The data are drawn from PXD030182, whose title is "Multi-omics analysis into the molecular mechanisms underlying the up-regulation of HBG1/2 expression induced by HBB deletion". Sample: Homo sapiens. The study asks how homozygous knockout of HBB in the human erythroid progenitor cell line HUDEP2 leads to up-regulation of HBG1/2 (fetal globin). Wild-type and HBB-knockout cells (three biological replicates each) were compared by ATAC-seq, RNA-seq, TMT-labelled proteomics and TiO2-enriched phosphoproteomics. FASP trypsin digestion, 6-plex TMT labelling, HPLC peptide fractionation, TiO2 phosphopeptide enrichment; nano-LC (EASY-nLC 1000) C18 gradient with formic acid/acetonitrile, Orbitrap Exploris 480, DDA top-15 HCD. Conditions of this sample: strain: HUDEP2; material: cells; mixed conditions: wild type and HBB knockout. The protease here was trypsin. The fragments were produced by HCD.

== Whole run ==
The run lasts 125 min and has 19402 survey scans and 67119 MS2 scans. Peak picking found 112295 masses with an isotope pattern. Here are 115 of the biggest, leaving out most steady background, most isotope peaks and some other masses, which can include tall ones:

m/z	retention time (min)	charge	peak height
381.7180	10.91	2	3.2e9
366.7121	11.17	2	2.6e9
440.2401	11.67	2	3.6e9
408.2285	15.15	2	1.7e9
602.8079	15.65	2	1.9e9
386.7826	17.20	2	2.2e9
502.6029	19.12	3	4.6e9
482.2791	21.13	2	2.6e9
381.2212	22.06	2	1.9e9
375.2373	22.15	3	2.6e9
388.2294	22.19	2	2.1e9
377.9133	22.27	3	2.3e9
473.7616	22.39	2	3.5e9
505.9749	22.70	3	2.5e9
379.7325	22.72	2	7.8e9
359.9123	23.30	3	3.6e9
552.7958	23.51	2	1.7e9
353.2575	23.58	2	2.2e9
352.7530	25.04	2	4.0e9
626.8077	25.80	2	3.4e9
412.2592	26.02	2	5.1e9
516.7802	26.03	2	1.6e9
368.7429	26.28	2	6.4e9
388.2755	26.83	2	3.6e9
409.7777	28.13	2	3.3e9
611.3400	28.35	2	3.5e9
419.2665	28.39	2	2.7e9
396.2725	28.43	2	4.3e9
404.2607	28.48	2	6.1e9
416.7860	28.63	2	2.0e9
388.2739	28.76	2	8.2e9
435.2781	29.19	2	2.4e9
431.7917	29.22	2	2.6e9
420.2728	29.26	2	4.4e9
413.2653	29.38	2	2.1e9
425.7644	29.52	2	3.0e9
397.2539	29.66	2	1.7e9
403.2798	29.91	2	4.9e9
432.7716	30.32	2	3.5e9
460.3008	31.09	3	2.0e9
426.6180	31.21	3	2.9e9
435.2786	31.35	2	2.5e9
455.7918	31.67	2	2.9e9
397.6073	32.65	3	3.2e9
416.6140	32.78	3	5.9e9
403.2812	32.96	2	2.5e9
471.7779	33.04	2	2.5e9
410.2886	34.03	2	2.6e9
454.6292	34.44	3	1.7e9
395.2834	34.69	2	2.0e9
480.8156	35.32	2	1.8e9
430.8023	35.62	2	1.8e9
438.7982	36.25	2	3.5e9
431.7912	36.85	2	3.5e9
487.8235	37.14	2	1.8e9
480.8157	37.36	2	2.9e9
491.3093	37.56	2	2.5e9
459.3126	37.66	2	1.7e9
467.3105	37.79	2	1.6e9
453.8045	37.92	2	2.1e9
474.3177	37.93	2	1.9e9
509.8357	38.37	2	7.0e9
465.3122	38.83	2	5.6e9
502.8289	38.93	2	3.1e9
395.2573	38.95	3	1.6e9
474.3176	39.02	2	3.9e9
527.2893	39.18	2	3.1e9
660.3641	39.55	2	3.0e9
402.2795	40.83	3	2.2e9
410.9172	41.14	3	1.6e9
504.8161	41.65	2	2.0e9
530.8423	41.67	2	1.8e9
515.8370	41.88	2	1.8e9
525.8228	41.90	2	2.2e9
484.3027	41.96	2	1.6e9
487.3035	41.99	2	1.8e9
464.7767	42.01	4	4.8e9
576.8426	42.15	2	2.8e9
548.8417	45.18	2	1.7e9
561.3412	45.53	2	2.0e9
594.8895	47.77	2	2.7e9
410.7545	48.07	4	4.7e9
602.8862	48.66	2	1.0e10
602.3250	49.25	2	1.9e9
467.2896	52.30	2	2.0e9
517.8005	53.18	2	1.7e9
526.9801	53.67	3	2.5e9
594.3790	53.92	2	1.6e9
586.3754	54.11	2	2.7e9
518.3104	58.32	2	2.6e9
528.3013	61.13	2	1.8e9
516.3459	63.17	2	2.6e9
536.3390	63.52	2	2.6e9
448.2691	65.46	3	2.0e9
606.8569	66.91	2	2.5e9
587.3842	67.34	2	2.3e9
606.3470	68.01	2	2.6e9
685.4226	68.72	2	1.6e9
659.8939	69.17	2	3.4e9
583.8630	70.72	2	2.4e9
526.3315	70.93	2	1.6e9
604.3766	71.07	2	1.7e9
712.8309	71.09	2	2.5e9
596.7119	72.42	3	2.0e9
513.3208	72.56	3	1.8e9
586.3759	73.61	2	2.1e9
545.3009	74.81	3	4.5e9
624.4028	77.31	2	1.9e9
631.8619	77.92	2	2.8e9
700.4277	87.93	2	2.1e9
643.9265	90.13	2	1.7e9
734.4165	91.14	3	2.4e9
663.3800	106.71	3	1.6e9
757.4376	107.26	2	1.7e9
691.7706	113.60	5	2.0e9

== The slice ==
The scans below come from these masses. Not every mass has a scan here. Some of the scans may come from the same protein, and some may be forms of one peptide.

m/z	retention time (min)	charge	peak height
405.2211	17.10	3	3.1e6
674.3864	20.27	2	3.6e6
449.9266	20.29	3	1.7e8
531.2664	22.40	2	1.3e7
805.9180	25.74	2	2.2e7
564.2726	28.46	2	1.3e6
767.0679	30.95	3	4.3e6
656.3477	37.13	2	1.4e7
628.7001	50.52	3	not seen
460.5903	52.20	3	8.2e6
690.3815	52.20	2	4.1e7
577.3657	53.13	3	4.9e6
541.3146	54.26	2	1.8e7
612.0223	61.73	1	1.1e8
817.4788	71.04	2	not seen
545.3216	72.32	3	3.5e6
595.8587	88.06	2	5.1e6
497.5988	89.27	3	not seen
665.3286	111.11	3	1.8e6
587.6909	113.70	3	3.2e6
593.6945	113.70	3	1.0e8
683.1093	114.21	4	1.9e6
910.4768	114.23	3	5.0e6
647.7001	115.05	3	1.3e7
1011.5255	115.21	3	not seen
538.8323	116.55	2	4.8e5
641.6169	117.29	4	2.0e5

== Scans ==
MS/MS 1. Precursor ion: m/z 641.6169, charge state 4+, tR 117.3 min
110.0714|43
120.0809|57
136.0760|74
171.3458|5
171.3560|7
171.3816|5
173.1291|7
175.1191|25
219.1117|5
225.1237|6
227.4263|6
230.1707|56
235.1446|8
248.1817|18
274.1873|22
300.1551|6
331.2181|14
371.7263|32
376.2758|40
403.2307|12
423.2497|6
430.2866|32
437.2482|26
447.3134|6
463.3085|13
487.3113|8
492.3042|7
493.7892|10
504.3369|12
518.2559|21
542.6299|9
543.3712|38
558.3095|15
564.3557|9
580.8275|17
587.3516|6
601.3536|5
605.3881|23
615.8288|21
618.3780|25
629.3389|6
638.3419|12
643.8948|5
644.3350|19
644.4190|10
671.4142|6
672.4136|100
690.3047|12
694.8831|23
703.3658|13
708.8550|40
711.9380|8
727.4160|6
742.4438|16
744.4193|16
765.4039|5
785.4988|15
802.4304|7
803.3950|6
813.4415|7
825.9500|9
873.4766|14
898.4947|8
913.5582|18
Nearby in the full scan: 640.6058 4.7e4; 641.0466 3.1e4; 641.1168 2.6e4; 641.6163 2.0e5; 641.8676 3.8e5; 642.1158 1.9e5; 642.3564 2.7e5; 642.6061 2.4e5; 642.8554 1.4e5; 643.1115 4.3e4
Peak labels:
y1 175.1191
y2 274.1873
y3 403.2307
y4 518.2559
y6 690.3047
y7 803.3950
y8++ 580.8275
y9++ 638.3419
y10++ 694.8831
y11++ 744.4193
y12++ 825.9500
b1 331.2181
b2 430.2866
b3 543.3712
b4 672.4136
b5 785.4988
b6 913.5582
y9-H2O++ 629.3389
a4 644.4190
Imm-Y 136.0760
tag ion 230.1707
Interpretation: [TMT6plex]-TVLELQYVLDK[TMT6plex]LGDDEVR
Assignment confidence: 0.99

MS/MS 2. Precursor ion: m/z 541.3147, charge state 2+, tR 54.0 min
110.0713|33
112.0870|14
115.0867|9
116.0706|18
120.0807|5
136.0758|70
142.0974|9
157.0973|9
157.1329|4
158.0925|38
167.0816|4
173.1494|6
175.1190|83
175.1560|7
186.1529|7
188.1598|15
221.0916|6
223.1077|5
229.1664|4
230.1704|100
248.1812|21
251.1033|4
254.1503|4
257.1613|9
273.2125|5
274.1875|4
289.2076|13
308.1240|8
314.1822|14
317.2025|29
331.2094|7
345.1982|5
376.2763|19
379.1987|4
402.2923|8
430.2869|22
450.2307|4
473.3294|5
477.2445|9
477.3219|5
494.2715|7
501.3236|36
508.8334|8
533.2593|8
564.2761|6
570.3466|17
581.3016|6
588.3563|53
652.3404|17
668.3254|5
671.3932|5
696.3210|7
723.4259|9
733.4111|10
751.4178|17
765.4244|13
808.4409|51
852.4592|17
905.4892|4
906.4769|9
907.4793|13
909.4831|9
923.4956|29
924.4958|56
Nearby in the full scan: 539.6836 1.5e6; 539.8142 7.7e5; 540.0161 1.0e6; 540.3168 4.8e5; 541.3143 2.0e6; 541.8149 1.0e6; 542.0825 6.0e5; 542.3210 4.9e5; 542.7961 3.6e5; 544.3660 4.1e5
Peak labels:
y1 175.1190
y2 274.1875
y3 331.2094
y4 494.2715
y5 581.3016
y6 652.3404
y7 765.4244
b1 317.2025
b2 430.2869
b3 501.3236
b4 588.3563
b5 751.4178
b6 808.4409
y1-NH3 158.0925
y2-NH3 257.1613
y3-NH3 314.1822
y4-NH3 477.2445
y5-NH3 564.2761
b4-H2O 570.3466
b5-H2O 733.4111
a1 289.2076
a2 402.2923
a3 473.3294
a5 723.4259
int. GV 157.0973
int. YG 221.0916
int. SY-CO 223.1077
int. SY 251.1033
int. SYG 308.1240
Imm-R-NH3 112.0870
Imm-Y 136.0758
tag ion 230.1704
Interpretation: [TMT6plex]-SLASYGVR
Assignment confidence: 0.99

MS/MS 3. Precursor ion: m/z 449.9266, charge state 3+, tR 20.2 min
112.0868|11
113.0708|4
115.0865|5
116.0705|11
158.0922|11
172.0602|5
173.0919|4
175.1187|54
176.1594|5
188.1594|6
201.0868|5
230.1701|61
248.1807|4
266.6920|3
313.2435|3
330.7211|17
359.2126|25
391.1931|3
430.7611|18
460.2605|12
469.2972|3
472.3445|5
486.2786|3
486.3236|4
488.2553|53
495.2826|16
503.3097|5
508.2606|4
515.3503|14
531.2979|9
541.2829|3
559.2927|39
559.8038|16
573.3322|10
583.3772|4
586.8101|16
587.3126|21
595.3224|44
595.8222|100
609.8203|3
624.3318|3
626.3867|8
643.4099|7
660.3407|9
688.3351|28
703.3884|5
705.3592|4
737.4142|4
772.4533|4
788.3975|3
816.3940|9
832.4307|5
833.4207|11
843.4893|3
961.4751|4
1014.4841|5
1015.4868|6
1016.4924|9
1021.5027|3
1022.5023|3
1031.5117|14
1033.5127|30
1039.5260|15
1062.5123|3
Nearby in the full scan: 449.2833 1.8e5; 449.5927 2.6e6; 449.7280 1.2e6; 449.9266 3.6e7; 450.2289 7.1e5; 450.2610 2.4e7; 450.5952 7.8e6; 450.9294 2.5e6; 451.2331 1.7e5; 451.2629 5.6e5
Peak labels:
y1 175.1187
y2++ 266.6920
y3++ 330.7211
y5++ 430.7611
y6++ 495.2826
b1 359.2126
b2 488.2553
b3 559.2927
b4 688.3351
b5 816.3940
y1-NH3 158.0922
y2-NH3 515.3503
y3-NH3 643.4099
y4-NH3 772.4533
y5-NH3 843.4893
y6-H2O++ 486.2786
b3-H2O 541.2829
a2 460.2605
a3 531.2979
a4 660.3407
a5 788.3975
Imm-R-NH3 112.0868
tag ion 230.1701
Interpretation: [TMT6plex]-EEAEQK[TMT6plex]R
Assignment confidence: 0.99

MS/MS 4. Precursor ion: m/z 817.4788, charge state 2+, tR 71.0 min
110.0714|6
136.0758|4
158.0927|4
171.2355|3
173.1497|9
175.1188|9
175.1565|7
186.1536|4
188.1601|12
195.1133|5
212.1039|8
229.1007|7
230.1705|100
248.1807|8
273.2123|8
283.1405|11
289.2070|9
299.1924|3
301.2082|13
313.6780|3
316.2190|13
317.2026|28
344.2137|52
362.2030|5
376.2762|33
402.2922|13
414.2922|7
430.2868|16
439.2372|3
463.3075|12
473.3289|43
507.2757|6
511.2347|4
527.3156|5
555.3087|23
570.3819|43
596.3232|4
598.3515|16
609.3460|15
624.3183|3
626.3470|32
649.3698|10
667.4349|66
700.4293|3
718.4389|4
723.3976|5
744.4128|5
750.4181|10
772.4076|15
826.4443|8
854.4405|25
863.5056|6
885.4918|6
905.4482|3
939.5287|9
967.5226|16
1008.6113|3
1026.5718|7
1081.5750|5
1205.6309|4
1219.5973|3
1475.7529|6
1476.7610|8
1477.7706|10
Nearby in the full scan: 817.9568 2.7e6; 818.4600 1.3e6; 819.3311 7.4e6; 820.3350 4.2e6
Peak labels:
y1 376.2762
y2 473.3289
y3 570.3819
y4 667.4349
y7 1008.6113
b1 344.2137
b3 555.3087
b4 626.3470
b5 723.3976
b6 854.4405
b7 967.5226
a1 316.2190
a3 527.3156
a4 598.3515
a6 826.4443
a7 939.5287
int. PP 195.1133
int. PN 212.1039
int. PM 229.1007
int. PNA 283.1405
int. PMLP 439.2372
int. PNAPM 511.2347
int. PNAPML 624.3183
tag ion 230.1705
Interpretation: [TMT6plex]-NPNAPMLPPPK[TMT6plex]
Assignment confidence: 0.99

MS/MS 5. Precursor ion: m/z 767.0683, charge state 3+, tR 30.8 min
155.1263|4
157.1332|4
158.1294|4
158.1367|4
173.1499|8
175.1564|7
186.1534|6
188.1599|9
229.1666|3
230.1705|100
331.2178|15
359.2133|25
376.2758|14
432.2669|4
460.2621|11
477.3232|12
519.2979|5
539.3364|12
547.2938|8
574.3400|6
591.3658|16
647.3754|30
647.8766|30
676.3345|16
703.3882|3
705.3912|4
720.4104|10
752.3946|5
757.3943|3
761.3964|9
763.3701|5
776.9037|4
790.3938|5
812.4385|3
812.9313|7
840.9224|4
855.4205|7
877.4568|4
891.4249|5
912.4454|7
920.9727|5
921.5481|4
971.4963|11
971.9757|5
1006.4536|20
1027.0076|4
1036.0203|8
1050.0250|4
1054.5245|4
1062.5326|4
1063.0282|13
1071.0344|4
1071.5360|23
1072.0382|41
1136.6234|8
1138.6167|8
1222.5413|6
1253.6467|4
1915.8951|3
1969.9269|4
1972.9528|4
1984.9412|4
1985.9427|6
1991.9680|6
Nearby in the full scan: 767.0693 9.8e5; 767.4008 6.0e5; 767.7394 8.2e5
Peak labels:
y1 376.2758
y2 477.3232
y3 591.3658
y4 720.4104
y5++ 539.3364
y7++ 647.3754
y10++ 812.4385
b1 359.2133
b2 460.2621
b3 547.2938
b4 676.3345
b5 763.3701
b6 891.4249
b7 1006.4536
b9 1222.5413
b10++ 790.3938
y3-NH3 574.3400
y4-NH3 703.3882
a1 331.2178
a2 432.2669
a3 519.2979
parent-NH3+++ 761.3964
tag ion 230.1705
y7++ isotope 647.8766
Interpretation: [TMT6plex]-ETSESQDSEK[TMT6plex]ENTK[TMT6plex]
Assignment confidence: 0.99

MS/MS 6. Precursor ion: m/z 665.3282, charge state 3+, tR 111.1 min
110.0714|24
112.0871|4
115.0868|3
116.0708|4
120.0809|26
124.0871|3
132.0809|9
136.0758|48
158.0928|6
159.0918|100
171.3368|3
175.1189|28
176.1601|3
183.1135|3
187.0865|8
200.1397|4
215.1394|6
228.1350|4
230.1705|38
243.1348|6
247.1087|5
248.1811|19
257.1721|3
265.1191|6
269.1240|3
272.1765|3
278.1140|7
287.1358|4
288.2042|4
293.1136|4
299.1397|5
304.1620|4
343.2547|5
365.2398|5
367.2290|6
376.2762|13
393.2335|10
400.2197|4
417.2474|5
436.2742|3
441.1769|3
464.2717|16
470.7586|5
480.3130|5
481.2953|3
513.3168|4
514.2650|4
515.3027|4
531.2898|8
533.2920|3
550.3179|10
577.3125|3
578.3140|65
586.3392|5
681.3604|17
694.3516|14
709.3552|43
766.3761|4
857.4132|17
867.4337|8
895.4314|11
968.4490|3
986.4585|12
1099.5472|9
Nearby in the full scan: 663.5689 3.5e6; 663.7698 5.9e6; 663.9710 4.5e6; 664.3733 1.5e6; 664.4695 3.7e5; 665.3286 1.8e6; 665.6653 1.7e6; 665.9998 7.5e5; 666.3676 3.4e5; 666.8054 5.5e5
Peak labels:
y1 175.1189
y2 304.1620
y3 417.2474
y4 531.2898
y5 694.3516
y6 857.4132
y7 986.4585
y8 1099.5472
b1 393.2335
b2 464.2717
b3 578.3140
b4 709.3552
b5 895.4314
y1-NH3 158.0928
y2-NH3 287.1358
y3-NH3 400.2197
y4-NH3 514.2650
y7-H2O 968.4490
a1 365.2398
a2 436.2742
a3 550.3179
a4 681.3604
a5 867.4337
int. NL-CO 200.1397
int. LE-CO 215.1394
int. NL 228.1350
int. LE 243.1348
int. EY-CO 265.1191
int. YN 278.1140
int. EY 293.1136
int. YYN 441.1769
Imm-R-NH3 112.0871
Imm-Y 136.0758
Imm-W 159.0918
tag ion 230.1705
Interpretation: [TMT6plex]-YANMWLEYYNLER
Assignment confidence: 0.99

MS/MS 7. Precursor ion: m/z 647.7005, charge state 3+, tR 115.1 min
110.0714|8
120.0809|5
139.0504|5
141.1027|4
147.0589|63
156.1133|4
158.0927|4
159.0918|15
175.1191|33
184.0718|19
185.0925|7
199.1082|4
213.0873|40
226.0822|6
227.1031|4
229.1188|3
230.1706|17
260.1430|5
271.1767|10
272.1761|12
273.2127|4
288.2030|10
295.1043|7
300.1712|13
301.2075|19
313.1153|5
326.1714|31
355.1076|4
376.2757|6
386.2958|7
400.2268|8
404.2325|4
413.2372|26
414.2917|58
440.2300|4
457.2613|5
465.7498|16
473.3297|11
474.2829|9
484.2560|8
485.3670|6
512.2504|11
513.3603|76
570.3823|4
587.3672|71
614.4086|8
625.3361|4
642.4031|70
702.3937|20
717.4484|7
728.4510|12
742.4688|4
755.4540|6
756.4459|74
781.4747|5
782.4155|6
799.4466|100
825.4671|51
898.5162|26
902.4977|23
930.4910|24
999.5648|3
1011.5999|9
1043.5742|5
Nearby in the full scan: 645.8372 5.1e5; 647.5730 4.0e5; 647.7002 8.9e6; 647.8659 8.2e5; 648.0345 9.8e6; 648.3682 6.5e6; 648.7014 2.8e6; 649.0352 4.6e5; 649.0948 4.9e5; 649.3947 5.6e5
Peak labels:
y1 175.1191
y2 288.2030
y3 474.2829
y4 587.3672
y5 702.3937
y6 799.4466
y6++ 400.2268
y7 898.5162
y8 1011.5999
b1 301.2075
b2 414.2917
b3 513.3603
b4 642.4031
b5 756.4459
b6 930.4910
b7 1043.5742
y1-NH3 158.0927
y2-NH3 271.1767
y3-NH3 457.2613
y6-NH3 782.4155
a1 273.2127
a2 386.2958
a3 485.3670
a4 614.4086
a5 728.4510
a6 902.4977
int. PD-CO 185.0925
int. PD 213.0873
int. VE 229.1188
int. LW-CO 272.1761
int. LW 300.1712
int. PDL 326.1714
int. C[+71.0371]LVP 484.2560
int. PDLW 512.2504
int. PDLWI 625.3361
Imm-W 159.0918
tag ion 230.1706
Interpretation: [+229.1629]-ALVENC[+71.0371]LVPDLWIR
Assignment confidence: 0.90

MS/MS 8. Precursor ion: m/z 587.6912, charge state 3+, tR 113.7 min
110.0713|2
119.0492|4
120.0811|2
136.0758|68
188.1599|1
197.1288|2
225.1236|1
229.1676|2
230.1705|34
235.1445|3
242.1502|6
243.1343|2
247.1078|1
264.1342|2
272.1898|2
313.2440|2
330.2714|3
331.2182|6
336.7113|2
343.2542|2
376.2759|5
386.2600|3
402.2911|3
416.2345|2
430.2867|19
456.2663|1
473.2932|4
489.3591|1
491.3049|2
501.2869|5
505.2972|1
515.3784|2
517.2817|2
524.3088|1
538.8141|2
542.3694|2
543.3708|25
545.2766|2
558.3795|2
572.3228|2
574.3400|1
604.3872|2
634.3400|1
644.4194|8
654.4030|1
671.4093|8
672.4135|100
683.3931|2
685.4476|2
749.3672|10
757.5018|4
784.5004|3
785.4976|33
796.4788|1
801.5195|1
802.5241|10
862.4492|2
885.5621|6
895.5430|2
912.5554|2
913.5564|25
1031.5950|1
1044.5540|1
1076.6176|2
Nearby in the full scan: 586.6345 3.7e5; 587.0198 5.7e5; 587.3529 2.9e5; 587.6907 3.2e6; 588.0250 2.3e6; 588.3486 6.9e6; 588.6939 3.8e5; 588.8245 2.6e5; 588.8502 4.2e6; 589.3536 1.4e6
Peak labels: none
Interpretation: none found

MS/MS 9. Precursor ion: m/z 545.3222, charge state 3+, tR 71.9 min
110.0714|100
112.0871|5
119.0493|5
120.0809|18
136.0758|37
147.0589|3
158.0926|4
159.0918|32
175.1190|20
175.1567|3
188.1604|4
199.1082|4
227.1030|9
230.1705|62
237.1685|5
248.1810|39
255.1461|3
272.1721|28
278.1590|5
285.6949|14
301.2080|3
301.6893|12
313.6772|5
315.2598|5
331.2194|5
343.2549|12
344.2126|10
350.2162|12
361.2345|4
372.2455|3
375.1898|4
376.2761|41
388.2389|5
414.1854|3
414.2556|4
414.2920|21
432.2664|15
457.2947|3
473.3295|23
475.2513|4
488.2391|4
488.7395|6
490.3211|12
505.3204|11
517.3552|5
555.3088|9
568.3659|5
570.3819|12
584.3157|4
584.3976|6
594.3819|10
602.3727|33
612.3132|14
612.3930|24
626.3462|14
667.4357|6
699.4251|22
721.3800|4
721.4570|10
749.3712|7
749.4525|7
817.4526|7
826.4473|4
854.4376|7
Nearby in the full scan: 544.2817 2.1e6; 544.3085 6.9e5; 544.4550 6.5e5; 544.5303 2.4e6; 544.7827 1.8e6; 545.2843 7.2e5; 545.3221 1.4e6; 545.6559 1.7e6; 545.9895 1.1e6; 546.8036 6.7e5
The same neutral mass as scan 4, at another charge. Shared peaks include scan 4's b1, b3, b4, b6, y1, y2, y3 and y4.
Peak labels:
y1 376.2761
y2 473.3295
y2++ 237.1685
y3 570.3819
y3++ 285.6949
y4 667.4357
b1 344.2126
b3 555.3088
b4 626.3462
b6 854.4376
a6 826.4473
tag ion 230.1705
Interpretation: [TMT6plex]-NPNAPMLPPPK[TMT6plex]
Assignment confidence: 0.98
Likely also present: [TMT6plex]-LAPTHWPPEK[TMT6plex] [z=3] - b2 414.2920, y2 505.3204, y3 602.3727, b4 612.3930, y4 699.4251, b5 749.4525

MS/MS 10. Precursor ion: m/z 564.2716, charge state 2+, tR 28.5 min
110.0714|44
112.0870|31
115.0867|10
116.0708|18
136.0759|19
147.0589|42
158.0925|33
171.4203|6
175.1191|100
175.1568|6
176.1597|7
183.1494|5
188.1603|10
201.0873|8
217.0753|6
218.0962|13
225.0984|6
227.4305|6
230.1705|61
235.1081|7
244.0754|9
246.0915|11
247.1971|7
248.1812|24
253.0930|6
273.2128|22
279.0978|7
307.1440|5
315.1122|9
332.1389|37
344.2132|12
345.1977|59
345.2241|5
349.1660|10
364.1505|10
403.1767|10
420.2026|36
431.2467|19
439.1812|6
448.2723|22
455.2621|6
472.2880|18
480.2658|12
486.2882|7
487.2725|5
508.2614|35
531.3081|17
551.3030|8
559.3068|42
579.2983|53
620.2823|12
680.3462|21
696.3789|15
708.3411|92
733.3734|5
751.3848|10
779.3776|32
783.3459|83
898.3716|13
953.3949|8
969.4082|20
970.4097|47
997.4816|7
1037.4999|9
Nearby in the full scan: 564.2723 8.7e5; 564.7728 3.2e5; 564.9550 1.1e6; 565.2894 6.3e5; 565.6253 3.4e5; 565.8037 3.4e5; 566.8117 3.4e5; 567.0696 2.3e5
Peak labels:
y1 175.1191
y2 349.1660
y3 420.2026
y5 620.2823
y6 783.3459
b1 345.1977
b2 508.2614
b3 579.2983
b4 708.3411
b5 779.3776
y1-NH3 158.0925
y2-NH3 332.1389
y3-NH3 403.1767
a2 480.2658
a3 551.3030
a4 680.3462
a5 751.3848
int. AE 201.0873
int. AC[+71.0371]-CO 218.0962
int. YA 235.1081
int. AC[+71.0371] 246.0915
int. YAE 364.1505
Imm-R-NH3 112.0870
Imm-Y 136.0759
tag ion 230.1705
Interpretation: [+229.1629]-DYAEAC[+71.0371]R
Assignment confidence: 0.90
Likely also present: [TMT6plex]-NSQPPEDHSPISR [z=3] - b2 431.2467, y4 472.2880, b3 559.3068, y6 696.3789, b7 997.4816, y9 1037.4999

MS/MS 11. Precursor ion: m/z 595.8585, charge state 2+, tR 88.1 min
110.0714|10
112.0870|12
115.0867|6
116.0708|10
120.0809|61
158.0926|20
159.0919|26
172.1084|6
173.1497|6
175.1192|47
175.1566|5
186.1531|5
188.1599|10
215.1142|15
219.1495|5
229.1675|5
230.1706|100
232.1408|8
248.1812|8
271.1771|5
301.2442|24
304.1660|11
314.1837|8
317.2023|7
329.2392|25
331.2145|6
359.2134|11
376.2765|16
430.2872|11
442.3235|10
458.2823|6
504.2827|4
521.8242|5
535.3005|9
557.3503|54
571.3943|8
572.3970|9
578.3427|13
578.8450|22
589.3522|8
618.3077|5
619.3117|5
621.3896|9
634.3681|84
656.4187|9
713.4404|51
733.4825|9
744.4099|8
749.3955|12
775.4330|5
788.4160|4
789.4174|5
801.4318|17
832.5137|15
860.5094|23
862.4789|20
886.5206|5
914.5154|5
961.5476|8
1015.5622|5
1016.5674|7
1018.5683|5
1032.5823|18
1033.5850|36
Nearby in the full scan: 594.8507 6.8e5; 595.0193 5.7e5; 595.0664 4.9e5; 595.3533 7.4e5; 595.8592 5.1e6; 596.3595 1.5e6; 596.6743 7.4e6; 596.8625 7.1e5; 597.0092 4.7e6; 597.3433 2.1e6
Peak labels:
y1 175.1192
y2 232.1408
y5 535.3005
y6 634.3681
y7 749.3955
y8 862.4789
b1 329.2392
b2 442.3235
b3 557.3503
b4 656.4187
b5 713.4404
b6 860.5094
y1-NH3 158.0926
y2-NH3 215.1142
y3-NH3 314.1837
a1 301.2442
a6 832.5137
int. VGF 304.1660
Imm-R-NH3 112.0870
Imm-F 120.0809
tag ion 230.1706
Interpretation: [TMT6plex]-VLDVGFVGR
Assignment confidence: 0.99

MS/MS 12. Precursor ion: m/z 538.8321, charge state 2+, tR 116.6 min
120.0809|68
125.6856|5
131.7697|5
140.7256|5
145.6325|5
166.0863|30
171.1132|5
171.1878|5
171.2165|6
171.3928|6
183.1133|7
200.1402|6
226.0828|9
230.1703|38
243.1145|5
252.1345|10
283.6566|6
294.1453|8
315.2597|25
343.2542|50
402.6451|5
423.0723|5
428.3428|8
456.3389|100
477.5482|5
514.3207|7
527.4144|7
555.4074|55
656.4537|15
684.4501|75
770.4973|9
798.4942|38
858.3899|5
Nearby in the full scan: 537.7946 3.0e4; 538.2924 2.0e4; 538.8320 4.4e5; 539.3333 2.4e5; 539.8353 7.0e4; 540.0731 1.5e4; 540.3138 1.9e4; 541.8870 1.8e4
Peak labels: none
Interpretation: unassigned

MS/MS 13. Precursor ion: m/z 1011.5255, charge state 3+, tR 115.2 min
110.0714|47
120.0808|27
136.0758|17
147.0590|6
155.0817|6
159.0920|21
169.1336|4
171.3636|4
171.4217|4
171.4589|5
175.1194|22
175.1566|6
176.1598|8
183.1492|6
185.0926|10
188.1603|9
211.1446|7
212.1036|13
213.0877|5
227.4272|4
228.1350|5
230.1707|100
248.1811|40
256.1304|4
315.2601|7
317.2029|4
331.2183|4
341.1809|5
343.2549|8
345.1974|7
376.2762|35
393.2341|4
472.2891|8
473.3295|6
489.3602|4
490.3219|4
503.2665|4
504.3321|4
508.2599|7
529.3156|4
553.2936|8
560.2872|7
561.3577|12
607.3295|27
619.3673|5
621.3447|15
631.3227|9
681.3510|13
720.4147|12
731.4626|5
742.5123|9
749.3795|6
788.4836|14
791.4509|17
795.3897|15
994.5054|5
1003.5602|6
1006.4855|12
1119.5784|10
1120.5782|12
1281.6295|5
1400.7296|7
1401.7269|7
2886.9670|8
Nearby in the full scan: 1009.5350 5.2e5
Peak labels:
y1 376.2762
y2 504.3321
y3 561.3577
y5 731.4626
y6 788.4836
b1 345.1974
b2 508.2599
b3 621.3447
b4 795.3897
b6 1006.4855
b7 1119.5784
b9-H2O 1400.7296
a1 317.2029
int. GGI 228.1350
Imm-Y 136.0758
Imm-W 159.0920
tag ion 230.1707
b7 isotope 1120.5782
b9-H2O isotope 1401.7269
Interpretation: [+229.1629]-DYIC[+71.0371]PNIWLEYGQYSVGGIGQK[+229.1629]
Assignment confidence: 0.90

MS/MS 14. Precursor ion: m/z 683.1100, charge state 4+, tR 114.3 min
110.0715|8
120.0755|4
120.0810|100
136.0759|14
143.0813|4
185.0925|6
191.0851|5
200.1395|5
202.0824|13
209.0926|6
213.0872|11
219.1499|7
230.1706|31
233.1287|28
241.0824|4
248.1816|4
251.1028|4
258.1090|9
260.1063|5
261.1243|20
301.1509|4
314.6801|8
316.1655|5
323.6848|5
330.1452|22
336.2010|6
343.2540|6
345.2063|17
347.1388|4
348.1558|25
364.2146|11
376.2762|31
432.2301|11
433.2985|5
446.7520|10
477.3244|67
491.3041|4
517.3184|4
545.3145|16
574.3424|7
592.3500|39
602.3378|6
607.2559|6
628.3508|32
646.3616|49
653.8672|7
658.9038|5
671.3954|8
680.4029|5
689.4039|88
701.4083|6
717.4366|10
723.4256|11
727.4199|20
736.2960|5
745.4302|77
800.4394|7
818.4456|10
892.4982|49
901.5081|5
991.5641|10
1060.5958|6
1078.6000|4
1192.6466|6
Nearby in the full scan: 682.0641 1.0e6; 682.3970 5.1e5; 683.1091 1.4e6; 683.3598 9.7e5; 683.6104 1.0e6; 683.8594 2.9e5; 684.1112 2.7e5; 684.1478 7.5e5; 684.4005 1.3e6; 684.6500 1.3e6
Peak labels:
y1 376.2762
y2 477.3244
y3 592.3500
y4 689.4039
y4++ 345.2063
y5 818.4456
b2 432.2301
b3 545.3145
b4 646.3616
b5 745.4302
b6 892.4982
b7 991.5641
b8 1078.6000
b9 1192.6466
y3-H2O 574.3424
y4-H2O 671.3954
y4-H2O++ 336.2010
y5-H2O 800.4394
b4-H2O 628.3508
b5-H2O 727.4199
b8-H2O 1060.5958
a3 517.3184
a5 717.4366
int. PD-CO 185.0925
int. SN 202.0824
int. PD 213.0872
int. PY-CO 233.1287
int. YS 251.1028
int. QE 258.1090
int. MQ 260.1063
int. PY 261.1243
int. VSN 301.1509
int. PYS-H2O 330.1452
int. SMQ 347.1388
int. PYS 348.1558
int. PYSMQ 607.2559
int. PYSMQE 736.2960
Imm-F 120.0810
Imm-Y 136.0759
tag ion 230.1706
Interpretation: [TMT6plex]-DSITVFVSNLPYSMQEPDTK[TMT6plex]
Assignment confidence: 0.99

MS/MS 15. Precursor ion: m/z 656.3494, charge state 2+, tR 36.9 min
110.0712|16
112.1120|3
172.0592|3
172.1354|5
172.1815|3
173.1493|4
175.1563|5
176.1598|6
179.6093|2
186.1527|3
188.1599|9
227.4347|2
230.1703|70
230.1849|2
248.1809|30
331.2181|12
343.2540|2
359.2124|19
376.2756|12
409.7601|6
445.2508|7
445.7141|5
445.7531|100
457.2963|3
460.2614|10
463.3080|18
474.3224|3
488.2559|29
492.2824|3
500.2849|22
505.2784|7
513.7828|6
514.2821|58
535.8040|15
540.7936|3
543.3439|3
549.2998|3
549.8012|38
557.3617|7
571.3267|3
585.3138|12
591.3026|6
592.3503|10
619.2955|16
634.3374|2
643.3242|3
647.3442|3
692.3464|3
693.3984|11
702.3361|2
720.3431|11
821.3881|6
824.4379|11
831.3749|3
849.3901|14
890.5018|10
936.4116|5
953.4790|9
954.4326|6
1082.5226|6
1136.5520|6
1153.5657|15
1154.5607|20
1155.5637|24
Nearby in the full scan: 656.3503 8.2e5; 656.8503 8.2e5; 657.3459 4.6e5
Peak labels:
y1 376.2756
y2 463.3080
y3 592.3503
y4 693.3984
y5 824.4379
y6 953.4790
b1 359.2124
b2 488.2559
b3 619.2955
b4 720.3431
b5 849.3901
b6 936.4116
b4-H2O 702.3361
b5-H2O 831.3749
a1 331.2181
a2 460.2614
a3 591.3026
a4 692.3464
a5 821.3881
parent-H2O++ 647.3442
tag ion 230.1703
Interpretation: [TMT6plex]-EEMTESK[TMT6plex]
Assignment confidence: 0.99

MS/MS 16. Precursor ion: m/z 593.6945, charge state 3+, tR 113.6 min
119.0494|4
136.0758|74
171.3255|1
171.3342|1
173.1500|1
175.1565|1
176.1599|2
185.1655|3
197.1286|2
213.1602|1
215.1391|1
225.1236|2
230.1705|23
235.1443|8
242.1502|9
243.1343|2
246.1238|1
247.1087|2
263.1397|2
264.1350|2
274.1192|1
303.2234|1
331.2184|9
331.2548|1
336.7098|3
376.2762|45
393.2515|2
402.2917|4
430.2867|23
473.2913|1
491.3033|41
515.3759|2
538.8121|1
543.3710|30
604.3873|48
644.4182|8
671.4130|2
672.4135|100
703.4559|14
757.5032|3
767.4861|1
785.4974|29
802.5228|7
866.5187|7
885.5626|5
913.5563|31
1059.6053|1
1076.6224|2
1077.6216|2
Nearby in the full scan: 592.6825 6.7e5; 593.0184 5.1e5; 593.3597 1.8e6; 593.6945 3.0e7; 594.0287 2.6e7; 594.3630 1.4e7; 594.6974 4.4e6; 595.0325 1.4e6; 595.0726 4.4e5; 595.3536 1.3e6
Against scan 1, this peptide measures about 784.38 Da lighter. Recurring here: scan 1's b1, b2, b3, b4, b5 and b6.
Peak labels:
y1 376.2762
y2 491.3033
y3 604.3873
y4 703.4559
y5 866.5187
b1 331.2184
b2 430.2867
b3 543.3710
b4 672.4135
b5 785.4974
b6 913.5563
b7 1076.6224
y2-H2O 473.2913
b5-H2O 767.4861
a1 303.2234
a2 402.2917
a3 515.3759
a4 644.4182
a5 757.5032
a6 885.5626
int. VL-CO 185.1655
int. VL 213.1602
int. LE-CO 215.1391
int. LE-H2O 225.1236
int. YV-CO 235.1443
int. LQ 242.1502
int. LE 243.1343
int. YV 263.1397
Imm-Y 136.0758
tag ion 230.1705
b7 isotope 1077.6216
Interpretation: [TMT6plex]-TVLELQYVLDK[TMT6plex]
Assignment confidence: 0.99

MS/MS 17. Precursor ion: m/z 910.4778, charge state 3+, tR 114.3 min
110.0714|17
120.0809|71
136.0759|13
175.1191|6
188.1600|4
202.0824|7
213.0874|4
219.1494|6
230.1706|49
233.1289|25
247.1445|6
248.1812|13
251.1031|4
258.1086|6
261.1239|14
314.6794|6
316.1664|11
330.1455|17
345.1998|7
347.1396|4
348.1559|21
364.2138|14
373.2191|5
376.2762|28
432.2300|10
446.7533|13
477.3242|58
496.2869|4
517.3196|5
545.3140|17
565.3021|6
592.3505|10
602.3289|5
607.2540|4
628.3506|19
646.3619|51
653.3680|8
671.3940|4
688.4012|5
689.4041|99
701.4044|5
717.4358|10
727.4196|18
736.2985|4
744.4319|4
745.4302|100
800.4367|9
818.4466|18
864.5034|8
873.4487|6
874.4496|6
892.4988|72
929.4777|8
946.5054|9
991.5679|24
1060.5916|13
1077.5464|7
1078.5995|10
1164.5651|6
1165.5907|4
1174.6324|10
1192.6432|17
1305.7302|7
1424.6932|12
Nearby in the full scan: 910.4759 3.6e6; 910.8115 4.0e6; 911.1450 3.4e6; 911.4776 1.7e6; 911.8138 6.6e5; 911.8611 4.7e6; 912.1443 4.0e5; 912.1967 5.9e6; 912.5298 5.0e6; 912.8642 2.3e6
The same neutral mass as scan 14, in a different charge state and at about the same time. Recurring here: scan 14's b7, b8, b9, y1, y2, y3, y4 and y5.
Peak labels:
y1 376.2762
y2 477.3242
y3 592.3505
y4 689.4041
y5 818.4466
y6 946.5054
y7 1077.5464
y10 1424.6932
b1 345.1998
b2 432.2300
b3 545.3140
b4 646.3619
b5 745.4302
b6 892.4988
b7 991.5679
b8 1078.5995
b9 1192.6432
b10 1305.7302
y4-H2O 671.3940
y5-H2O 800.4367
y6-NH3 929.4777
b4-H2O 628.3506
b5-H2O 727.4196
b8-H2O 1060.5916
b9-H2O 1174.6324
a3 517.3196
a5 717.4358
a6 864.5034
int. SN 202.0824
int. PD 213.0874
int. VF-CO 219.1494
int. PY-CO 233.1289
int. VF 247.1445
int. YS 251.1031
int. QE 258.1086
int. PY 261.1239
int. PYS-H2O 330.1455
int. SMQ 347.1396
int. PYS 348.1559
int. PYSMQ 607.2540
int. PYSMQE 736.2985
Imm-F 120.0809
Imm-Y 136.0759
tag ion 230.1706
Interpretation: [TMT6plex]-DSITVFVSNLPYSMQEPDTK[TMT6plex]
Assignment confidence: 0.99

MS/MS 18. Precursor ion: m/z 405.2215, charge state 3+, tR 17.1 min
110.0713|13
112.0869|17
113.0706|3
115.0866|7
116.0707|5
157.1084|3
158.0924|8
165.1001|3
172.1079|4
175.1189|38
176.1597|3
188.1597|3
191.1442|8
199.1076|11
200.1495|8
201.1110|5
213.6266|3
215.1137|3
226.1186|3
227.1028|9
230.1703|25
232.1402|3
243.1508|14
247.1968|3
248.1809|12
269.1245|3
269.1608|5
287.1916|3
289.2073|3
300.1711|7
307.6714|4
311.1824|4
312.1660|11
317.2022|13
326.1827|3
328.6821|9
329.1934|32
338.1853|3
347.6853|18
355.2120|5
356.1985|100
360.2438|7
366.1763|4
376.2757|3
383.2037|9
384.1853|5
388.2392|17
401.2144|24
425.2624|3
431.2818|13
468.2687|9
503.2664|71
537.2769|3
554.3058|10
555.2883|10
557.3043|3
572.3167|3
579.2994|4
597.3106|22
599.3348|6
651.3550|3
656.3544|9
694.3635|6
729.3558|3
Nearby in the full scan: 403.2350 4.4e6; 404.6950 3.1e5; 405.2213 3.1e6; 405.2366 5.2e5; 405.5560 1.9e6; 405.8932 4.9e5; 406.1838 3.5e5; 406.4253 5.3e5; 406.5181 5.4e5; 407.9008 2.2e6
Peak labels:
y1 175.1189
y2 232.1402
y3 329.1934
y3++ 165.1001
y4++ 243.1508
y5++ 307.6714
y6++ 356.1985
b1 317.2022
b2 388.2392
b3 503.2664
b5 729.3558
y1-H2O 157.1084
y1-NH3 158.0924
y2-NH3 215.1137
y3-H2O 311.1824
y3-NH3 312.1660
y4-NH3 468.2687
y5-NH3 597.3106
y6-NH3 694.3635
y6-NH3++ 347.6853
a1 289.2073
a2 360.2438
int. PE-CO 199.1076
int. PE 227.1028
int. PER 383.2037
int. PERPG 537.2769
Imm-R-NH3 112.0869
tag ion 230.1703
Interpretation: [TMT6plex]-SADPERPGR
Assignment confidence: 0.99

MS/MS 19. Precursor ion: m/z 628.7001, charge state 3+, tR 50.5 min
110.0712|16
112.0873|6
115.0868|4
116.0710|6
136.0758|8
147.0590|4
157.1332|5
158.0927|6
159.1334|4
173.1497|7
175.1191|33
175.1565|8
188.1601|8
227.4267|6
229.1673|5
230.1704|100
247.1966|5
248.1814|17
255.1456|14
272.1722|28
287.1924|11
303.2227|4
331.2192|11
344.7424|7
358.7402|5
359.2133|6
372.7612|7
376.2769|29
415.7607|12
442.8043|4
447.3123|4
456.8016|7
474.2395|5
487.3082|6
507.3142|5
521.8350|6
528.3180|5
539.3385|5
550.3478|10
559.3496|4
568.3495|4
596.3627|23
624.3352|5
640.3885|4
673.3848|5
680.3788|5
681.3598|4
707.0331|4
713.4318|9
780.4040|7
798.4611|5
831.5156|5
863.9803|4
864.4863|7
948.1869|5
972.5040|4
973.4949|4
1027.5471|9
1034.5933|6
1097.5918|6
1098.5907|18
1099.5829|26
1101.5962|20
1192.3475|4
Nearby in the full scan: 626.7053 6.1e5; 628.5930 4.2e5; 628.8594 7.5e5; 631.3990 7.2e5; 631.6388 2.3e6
Peak labels:
y1 376.2769
y2 539.3385
y3 640.3885
y5 798.4611
y6 972.5040
b1 359.2133
b2++ 358.7402
b4++ 456.8016
b8++ 673.3848
a1 331.2192
Imm-Y 136.0758
tag ion 230.1704
Interpretation: [+229.1629]-EK[+229.1629]PVC[+71.0371]GTTYK[+229.1629]
Assignment confidence: 0.80

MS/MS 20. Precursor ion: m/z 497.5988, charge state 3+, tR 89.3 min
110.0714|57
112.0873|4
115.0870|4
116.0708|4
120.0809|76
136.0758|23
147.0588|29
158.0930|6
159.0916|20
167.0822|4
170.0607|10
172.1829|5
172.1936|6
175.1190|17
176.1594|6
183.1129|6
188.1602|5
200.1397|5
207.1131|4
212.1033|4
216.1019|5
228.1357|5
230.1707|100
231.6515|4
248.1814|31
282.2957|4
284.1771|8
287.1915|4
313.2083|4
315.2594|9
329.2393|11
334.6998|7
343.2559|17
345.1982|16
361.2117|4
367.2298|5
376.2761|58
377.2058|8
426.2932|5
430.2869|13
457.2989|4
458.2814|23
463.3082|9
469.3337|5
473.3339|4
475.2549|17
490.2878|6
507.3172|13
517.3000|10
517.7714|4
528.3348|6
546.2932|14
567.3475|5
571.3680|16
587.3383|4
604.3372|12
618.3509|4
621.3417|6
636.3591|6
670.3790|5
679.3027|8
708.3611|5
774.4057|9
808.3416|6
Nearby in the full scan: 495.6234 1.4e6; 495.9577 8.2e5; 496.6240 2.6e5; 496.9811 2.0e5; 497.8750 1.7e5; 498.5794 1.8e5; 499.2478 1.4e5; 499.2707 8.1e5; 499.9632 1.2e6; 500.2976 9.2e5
Peak labels:
y1 376.2761
y2 507.3172
y3 636.3591
b1 377.2058
b2 490.2878
b4 708.3611
y3-H2O 618.3509
b2-CH4SO 426.2932
Imm-F 120.0809
tag ion 230.1707
Interpretation: [TMT6plex]-M[Oxidation]IMSFEMK[TMT6plex]
Assignment confidence: 0.98

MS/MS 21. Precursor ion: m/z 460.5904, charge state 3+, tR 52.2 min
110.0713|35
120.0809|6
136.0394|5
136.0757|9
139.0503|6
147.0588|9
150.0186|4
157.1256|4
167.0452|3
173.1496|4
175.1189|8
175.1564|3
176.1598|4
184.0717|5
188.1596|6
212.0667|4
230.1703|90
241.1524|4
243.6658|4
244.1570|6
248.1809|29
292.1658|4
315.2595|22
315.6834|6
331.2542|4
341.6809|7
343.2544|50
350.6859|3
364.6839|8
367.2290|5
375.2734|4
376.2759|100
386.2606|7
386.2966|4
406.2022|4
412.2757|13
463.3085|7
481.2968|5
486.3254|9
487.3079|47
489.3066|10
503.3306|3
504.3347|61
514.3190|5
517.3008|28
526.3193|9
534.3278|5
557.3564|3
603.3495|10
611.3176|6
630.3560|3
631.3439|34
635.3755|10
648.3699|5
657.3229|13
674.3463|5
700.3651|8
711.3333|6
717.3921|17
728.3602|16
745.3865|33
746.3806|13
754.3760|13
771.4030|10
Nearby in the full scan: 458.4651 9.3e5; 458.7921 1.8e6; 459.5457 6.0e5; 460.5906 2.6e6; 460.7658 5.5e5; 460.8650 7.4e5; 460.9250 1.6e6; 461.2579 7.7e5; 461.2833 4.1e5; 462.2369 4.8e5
Peak labels:
y1 376.2759
y2 504.3347
y3 635.3755
b1 343.2544
b2 517.3008
b3 631.3439
b4 745.3865
y2-H2O 486.3254
y2-NH3 487.3079
y2-NH3++ 244.1570
b4-NH3 728.3602
a1 315.2595
a2 489.3066
a3 603.3495
a4 717.3921
tag ion 230.1703
Interpretation: [+229.1629]-LC[+71.0371]NNMQK[+229.1629]
Assignment confidence: 0.90

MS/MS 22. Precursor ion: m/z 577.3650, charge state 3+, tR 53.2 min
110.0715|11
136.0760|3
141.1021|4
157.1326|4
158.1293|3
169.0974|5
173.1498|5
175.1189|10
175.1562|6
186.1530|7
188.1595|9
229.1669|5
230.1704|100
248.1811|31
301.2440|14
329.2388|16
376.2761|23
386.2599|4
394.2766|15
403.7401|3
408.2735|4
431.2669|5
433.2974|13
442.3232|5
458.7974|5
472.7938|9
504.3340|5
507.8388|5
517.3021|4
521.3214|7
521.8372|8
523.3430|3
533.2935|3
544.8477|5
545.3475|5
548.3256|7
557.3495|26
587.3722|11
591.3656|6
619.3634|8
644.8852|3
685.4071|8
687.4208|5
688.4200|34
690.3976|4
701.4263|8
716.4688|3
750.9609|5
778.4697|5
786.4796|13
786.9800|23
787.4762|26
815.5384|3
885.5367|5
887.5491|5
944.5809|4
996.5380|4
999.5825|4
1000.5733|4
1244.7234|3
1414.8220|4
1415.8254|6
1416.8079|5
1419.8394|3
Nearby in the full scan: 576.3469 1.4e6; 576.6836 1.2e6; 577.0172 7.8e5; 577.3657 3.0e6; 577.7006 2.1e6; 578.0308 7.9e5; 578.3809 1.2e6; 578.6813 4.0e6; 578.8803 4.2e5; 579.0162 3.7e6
Peak labels:
y1 376.2761
y2 504.3340
y3 591.3656
y4 688.4200
y5++ 523.3430
y6++ 587.3722
y7++ 644.8852
y8++ 701.4263
b1 329.2388
b2 442.3232
b3 557.3495
b4 685.4071
b5++ 521.8372
a1 301.2440
tag ion 230.1704
Interpretation: [TMT6plex]-VLDQK[TMT6plex]PSQK[TMT6plex]
Assignment confidence: 0.99

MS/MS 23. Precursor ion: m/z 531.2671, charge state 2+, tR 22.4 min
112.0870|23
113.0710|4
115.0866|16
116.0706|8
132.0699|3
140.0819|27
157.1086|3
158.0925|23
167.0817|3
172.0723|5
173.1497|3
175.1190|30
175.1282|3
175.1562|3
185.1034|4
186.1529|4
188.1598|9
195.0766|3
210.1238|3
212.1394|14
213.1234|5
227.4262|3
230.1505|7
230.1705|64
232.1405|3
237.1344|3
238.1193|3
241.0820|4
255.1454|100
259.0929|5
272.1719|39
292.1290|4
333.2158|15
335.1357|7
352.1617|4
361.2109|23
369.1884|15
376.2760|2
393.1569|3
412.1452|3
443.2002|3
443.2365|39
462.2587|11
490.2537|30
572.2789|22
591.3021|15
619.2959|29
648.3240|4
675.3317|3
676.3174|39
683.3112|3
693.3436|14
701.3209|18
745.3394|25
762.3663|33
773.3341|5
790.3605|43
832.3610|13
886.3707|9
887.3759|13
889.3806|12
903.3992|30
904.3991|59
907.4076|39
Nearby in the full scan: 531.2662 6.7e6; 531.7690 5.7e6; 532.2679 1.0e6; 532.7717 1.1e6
Peak labels:
y1 175.1190
y2 272.1719
y4 443.2365
y5 572.2789
y6 701.3209
b1 361.2109
b2 490.2537
b3 619.2959
b4 676.3174
b5 790.3605
y1-H2O 157.1086
y1-NH3 158.0925
y2-NH3 255.1454
y3-NH3 369.1884
y6-H2O 683.3112
b5-NH3 773.3341
a1 333.2158
a2 462.2587
a3 591.3021
a4 648.3240
a5 762.3663
int. GN 172.0723
int. EE-H2O 241.0820
int. EE 259.0929
Imm-R-NH3 112.0870
tag ion 230.1705
Interpretation: [TMT6plex]-MEEGNPR
Assignment confidence: 0.99

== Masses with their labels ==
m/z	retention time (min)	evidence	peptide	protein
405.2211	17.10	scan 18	[TMT6plex]-SADPERPGR	SHARPIN
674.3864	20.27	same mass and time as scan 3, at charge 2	[TMT6plex]-EEAEQK[TMT6plex]R	CAPRIN1
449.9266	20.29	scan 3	[TMT6plex]-EEAEQK[TMT6plex]R	CAPRIN1
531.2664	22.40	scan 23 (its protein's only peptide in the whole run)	[TMT6plex]-MEEGNPR	SERINC3 (rests on one peptide)
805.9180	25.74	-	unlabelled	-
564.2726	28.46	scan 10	[+229.1629]-DYAEAC[+71.0371]R	TIMM29
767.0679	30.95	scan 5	[TMT6plex]-ETSESQDSEK[TMT6plex]ENTK[TMT6plex]	MRPS31
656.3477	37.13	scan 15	[TMT6plex]-EEMTESK[TMT6plex]	U2SURP
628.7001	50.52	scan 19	[+229.1629]-EK[+229.1629]PVC[+71.0371]GTTYK[+229.1629] (uncertain)	CAPRIN1, if the peptide is right
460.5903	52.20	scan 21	[+229.1629]-LC[+71.0371]NNMQK[+229.1629]	SART3
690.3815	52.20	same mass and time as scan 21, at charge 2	[+229.1629]-LC[+71.0371]NNMQK[+229.1629]	SART3
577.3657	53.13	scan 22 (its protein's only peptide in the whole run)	[TMT6plex]-VLDQK[TMT6plex]PSQK[TMT6plex]	MAP9 (rests on one peptide)
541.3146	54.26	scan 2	[TMT6plex]-SLASYGVR	SHARPIN
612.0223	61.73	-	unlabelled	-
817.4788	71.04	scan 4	[TMT6plex]-NPNAPMLPPPK[TMT6plex]	U2SURP
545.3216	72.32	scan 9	[TMT6plex]-NPNAPMLPPPK[TMT6plex]	U2SURP
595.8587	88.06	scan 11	[TMT6plex]-VLDVGFVGR	TIMM29
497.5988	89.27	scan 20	[TMT6plex]-M[Oxidation]IMSFEMK[TMT6plex]	U2SURP
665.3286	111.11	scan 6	[TMT6plex]-YANMWLEYYNLER	SART3
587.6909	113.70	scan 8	unlabelled	-
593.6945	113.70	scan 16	[TMT6plex]-TVLELQYVLDK[TMT6plex]	CAPRIN1
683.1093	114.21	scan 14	[TMT6plex]-DSITVFVSNLPYSMQEPDTK[TMT6plex]	SART3
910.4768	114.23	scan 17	[TMT6plex]-DSITVFVSNLPYSMQEPDTK[TMT6plex]	SART3
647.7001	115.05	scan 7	[+229.1629]-ALVENC[+71.0371]LVPDLWIR	SART3
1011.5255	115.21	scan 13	[+229.1629]-DYIC[+71.0371]PNIWLEYGQYSVGGIGQK[+229.1629]	SART3
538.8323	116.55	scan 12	unlabelled	-
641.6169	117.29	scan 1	[TMT6plex]-TVLELQYVLDK[TMT6plex]LGDDEVR	CAPRIN1

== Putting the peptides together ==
- Scans 1, 3 and 16: 3 peptides of Caprin-1 (CAPRIN1, Q14444). These scans cover residues 139-145 and 148-165 of its 709 residues. Scan 19 may belong here too.
- Scans 2 and 18: 2 peptides of Sharpin (SHARPIN, Q9H0F6). These scans cover residues 47-55 and 282-289 of its 387 residues.
- Scans 4, 9, 15 and 20: 3 peptides of U2 snRNP-associated SURP motif-containing protein (U2SURP, O15042). These scans cover residues 342-349, 393-403 and 823-829 of its 1029 residues.
- Scans 6, 7, 13, 14, 17 and 21: 5 peptides of Spliceosome associated factor 3, U4/U6 recycling protein (SART3, Q15020). These scans cover residues 179-200, 336-349, 485-491, 507-519 and 702-721 of its 963 residues.
- Scans 10 and 11: 2 peptides of Mitochondrial import inner membrane translocase subunit Tim29 (TIMM29, Q9BSF4). These scans cover residues 41-47 and 163-171 of its 260 residues.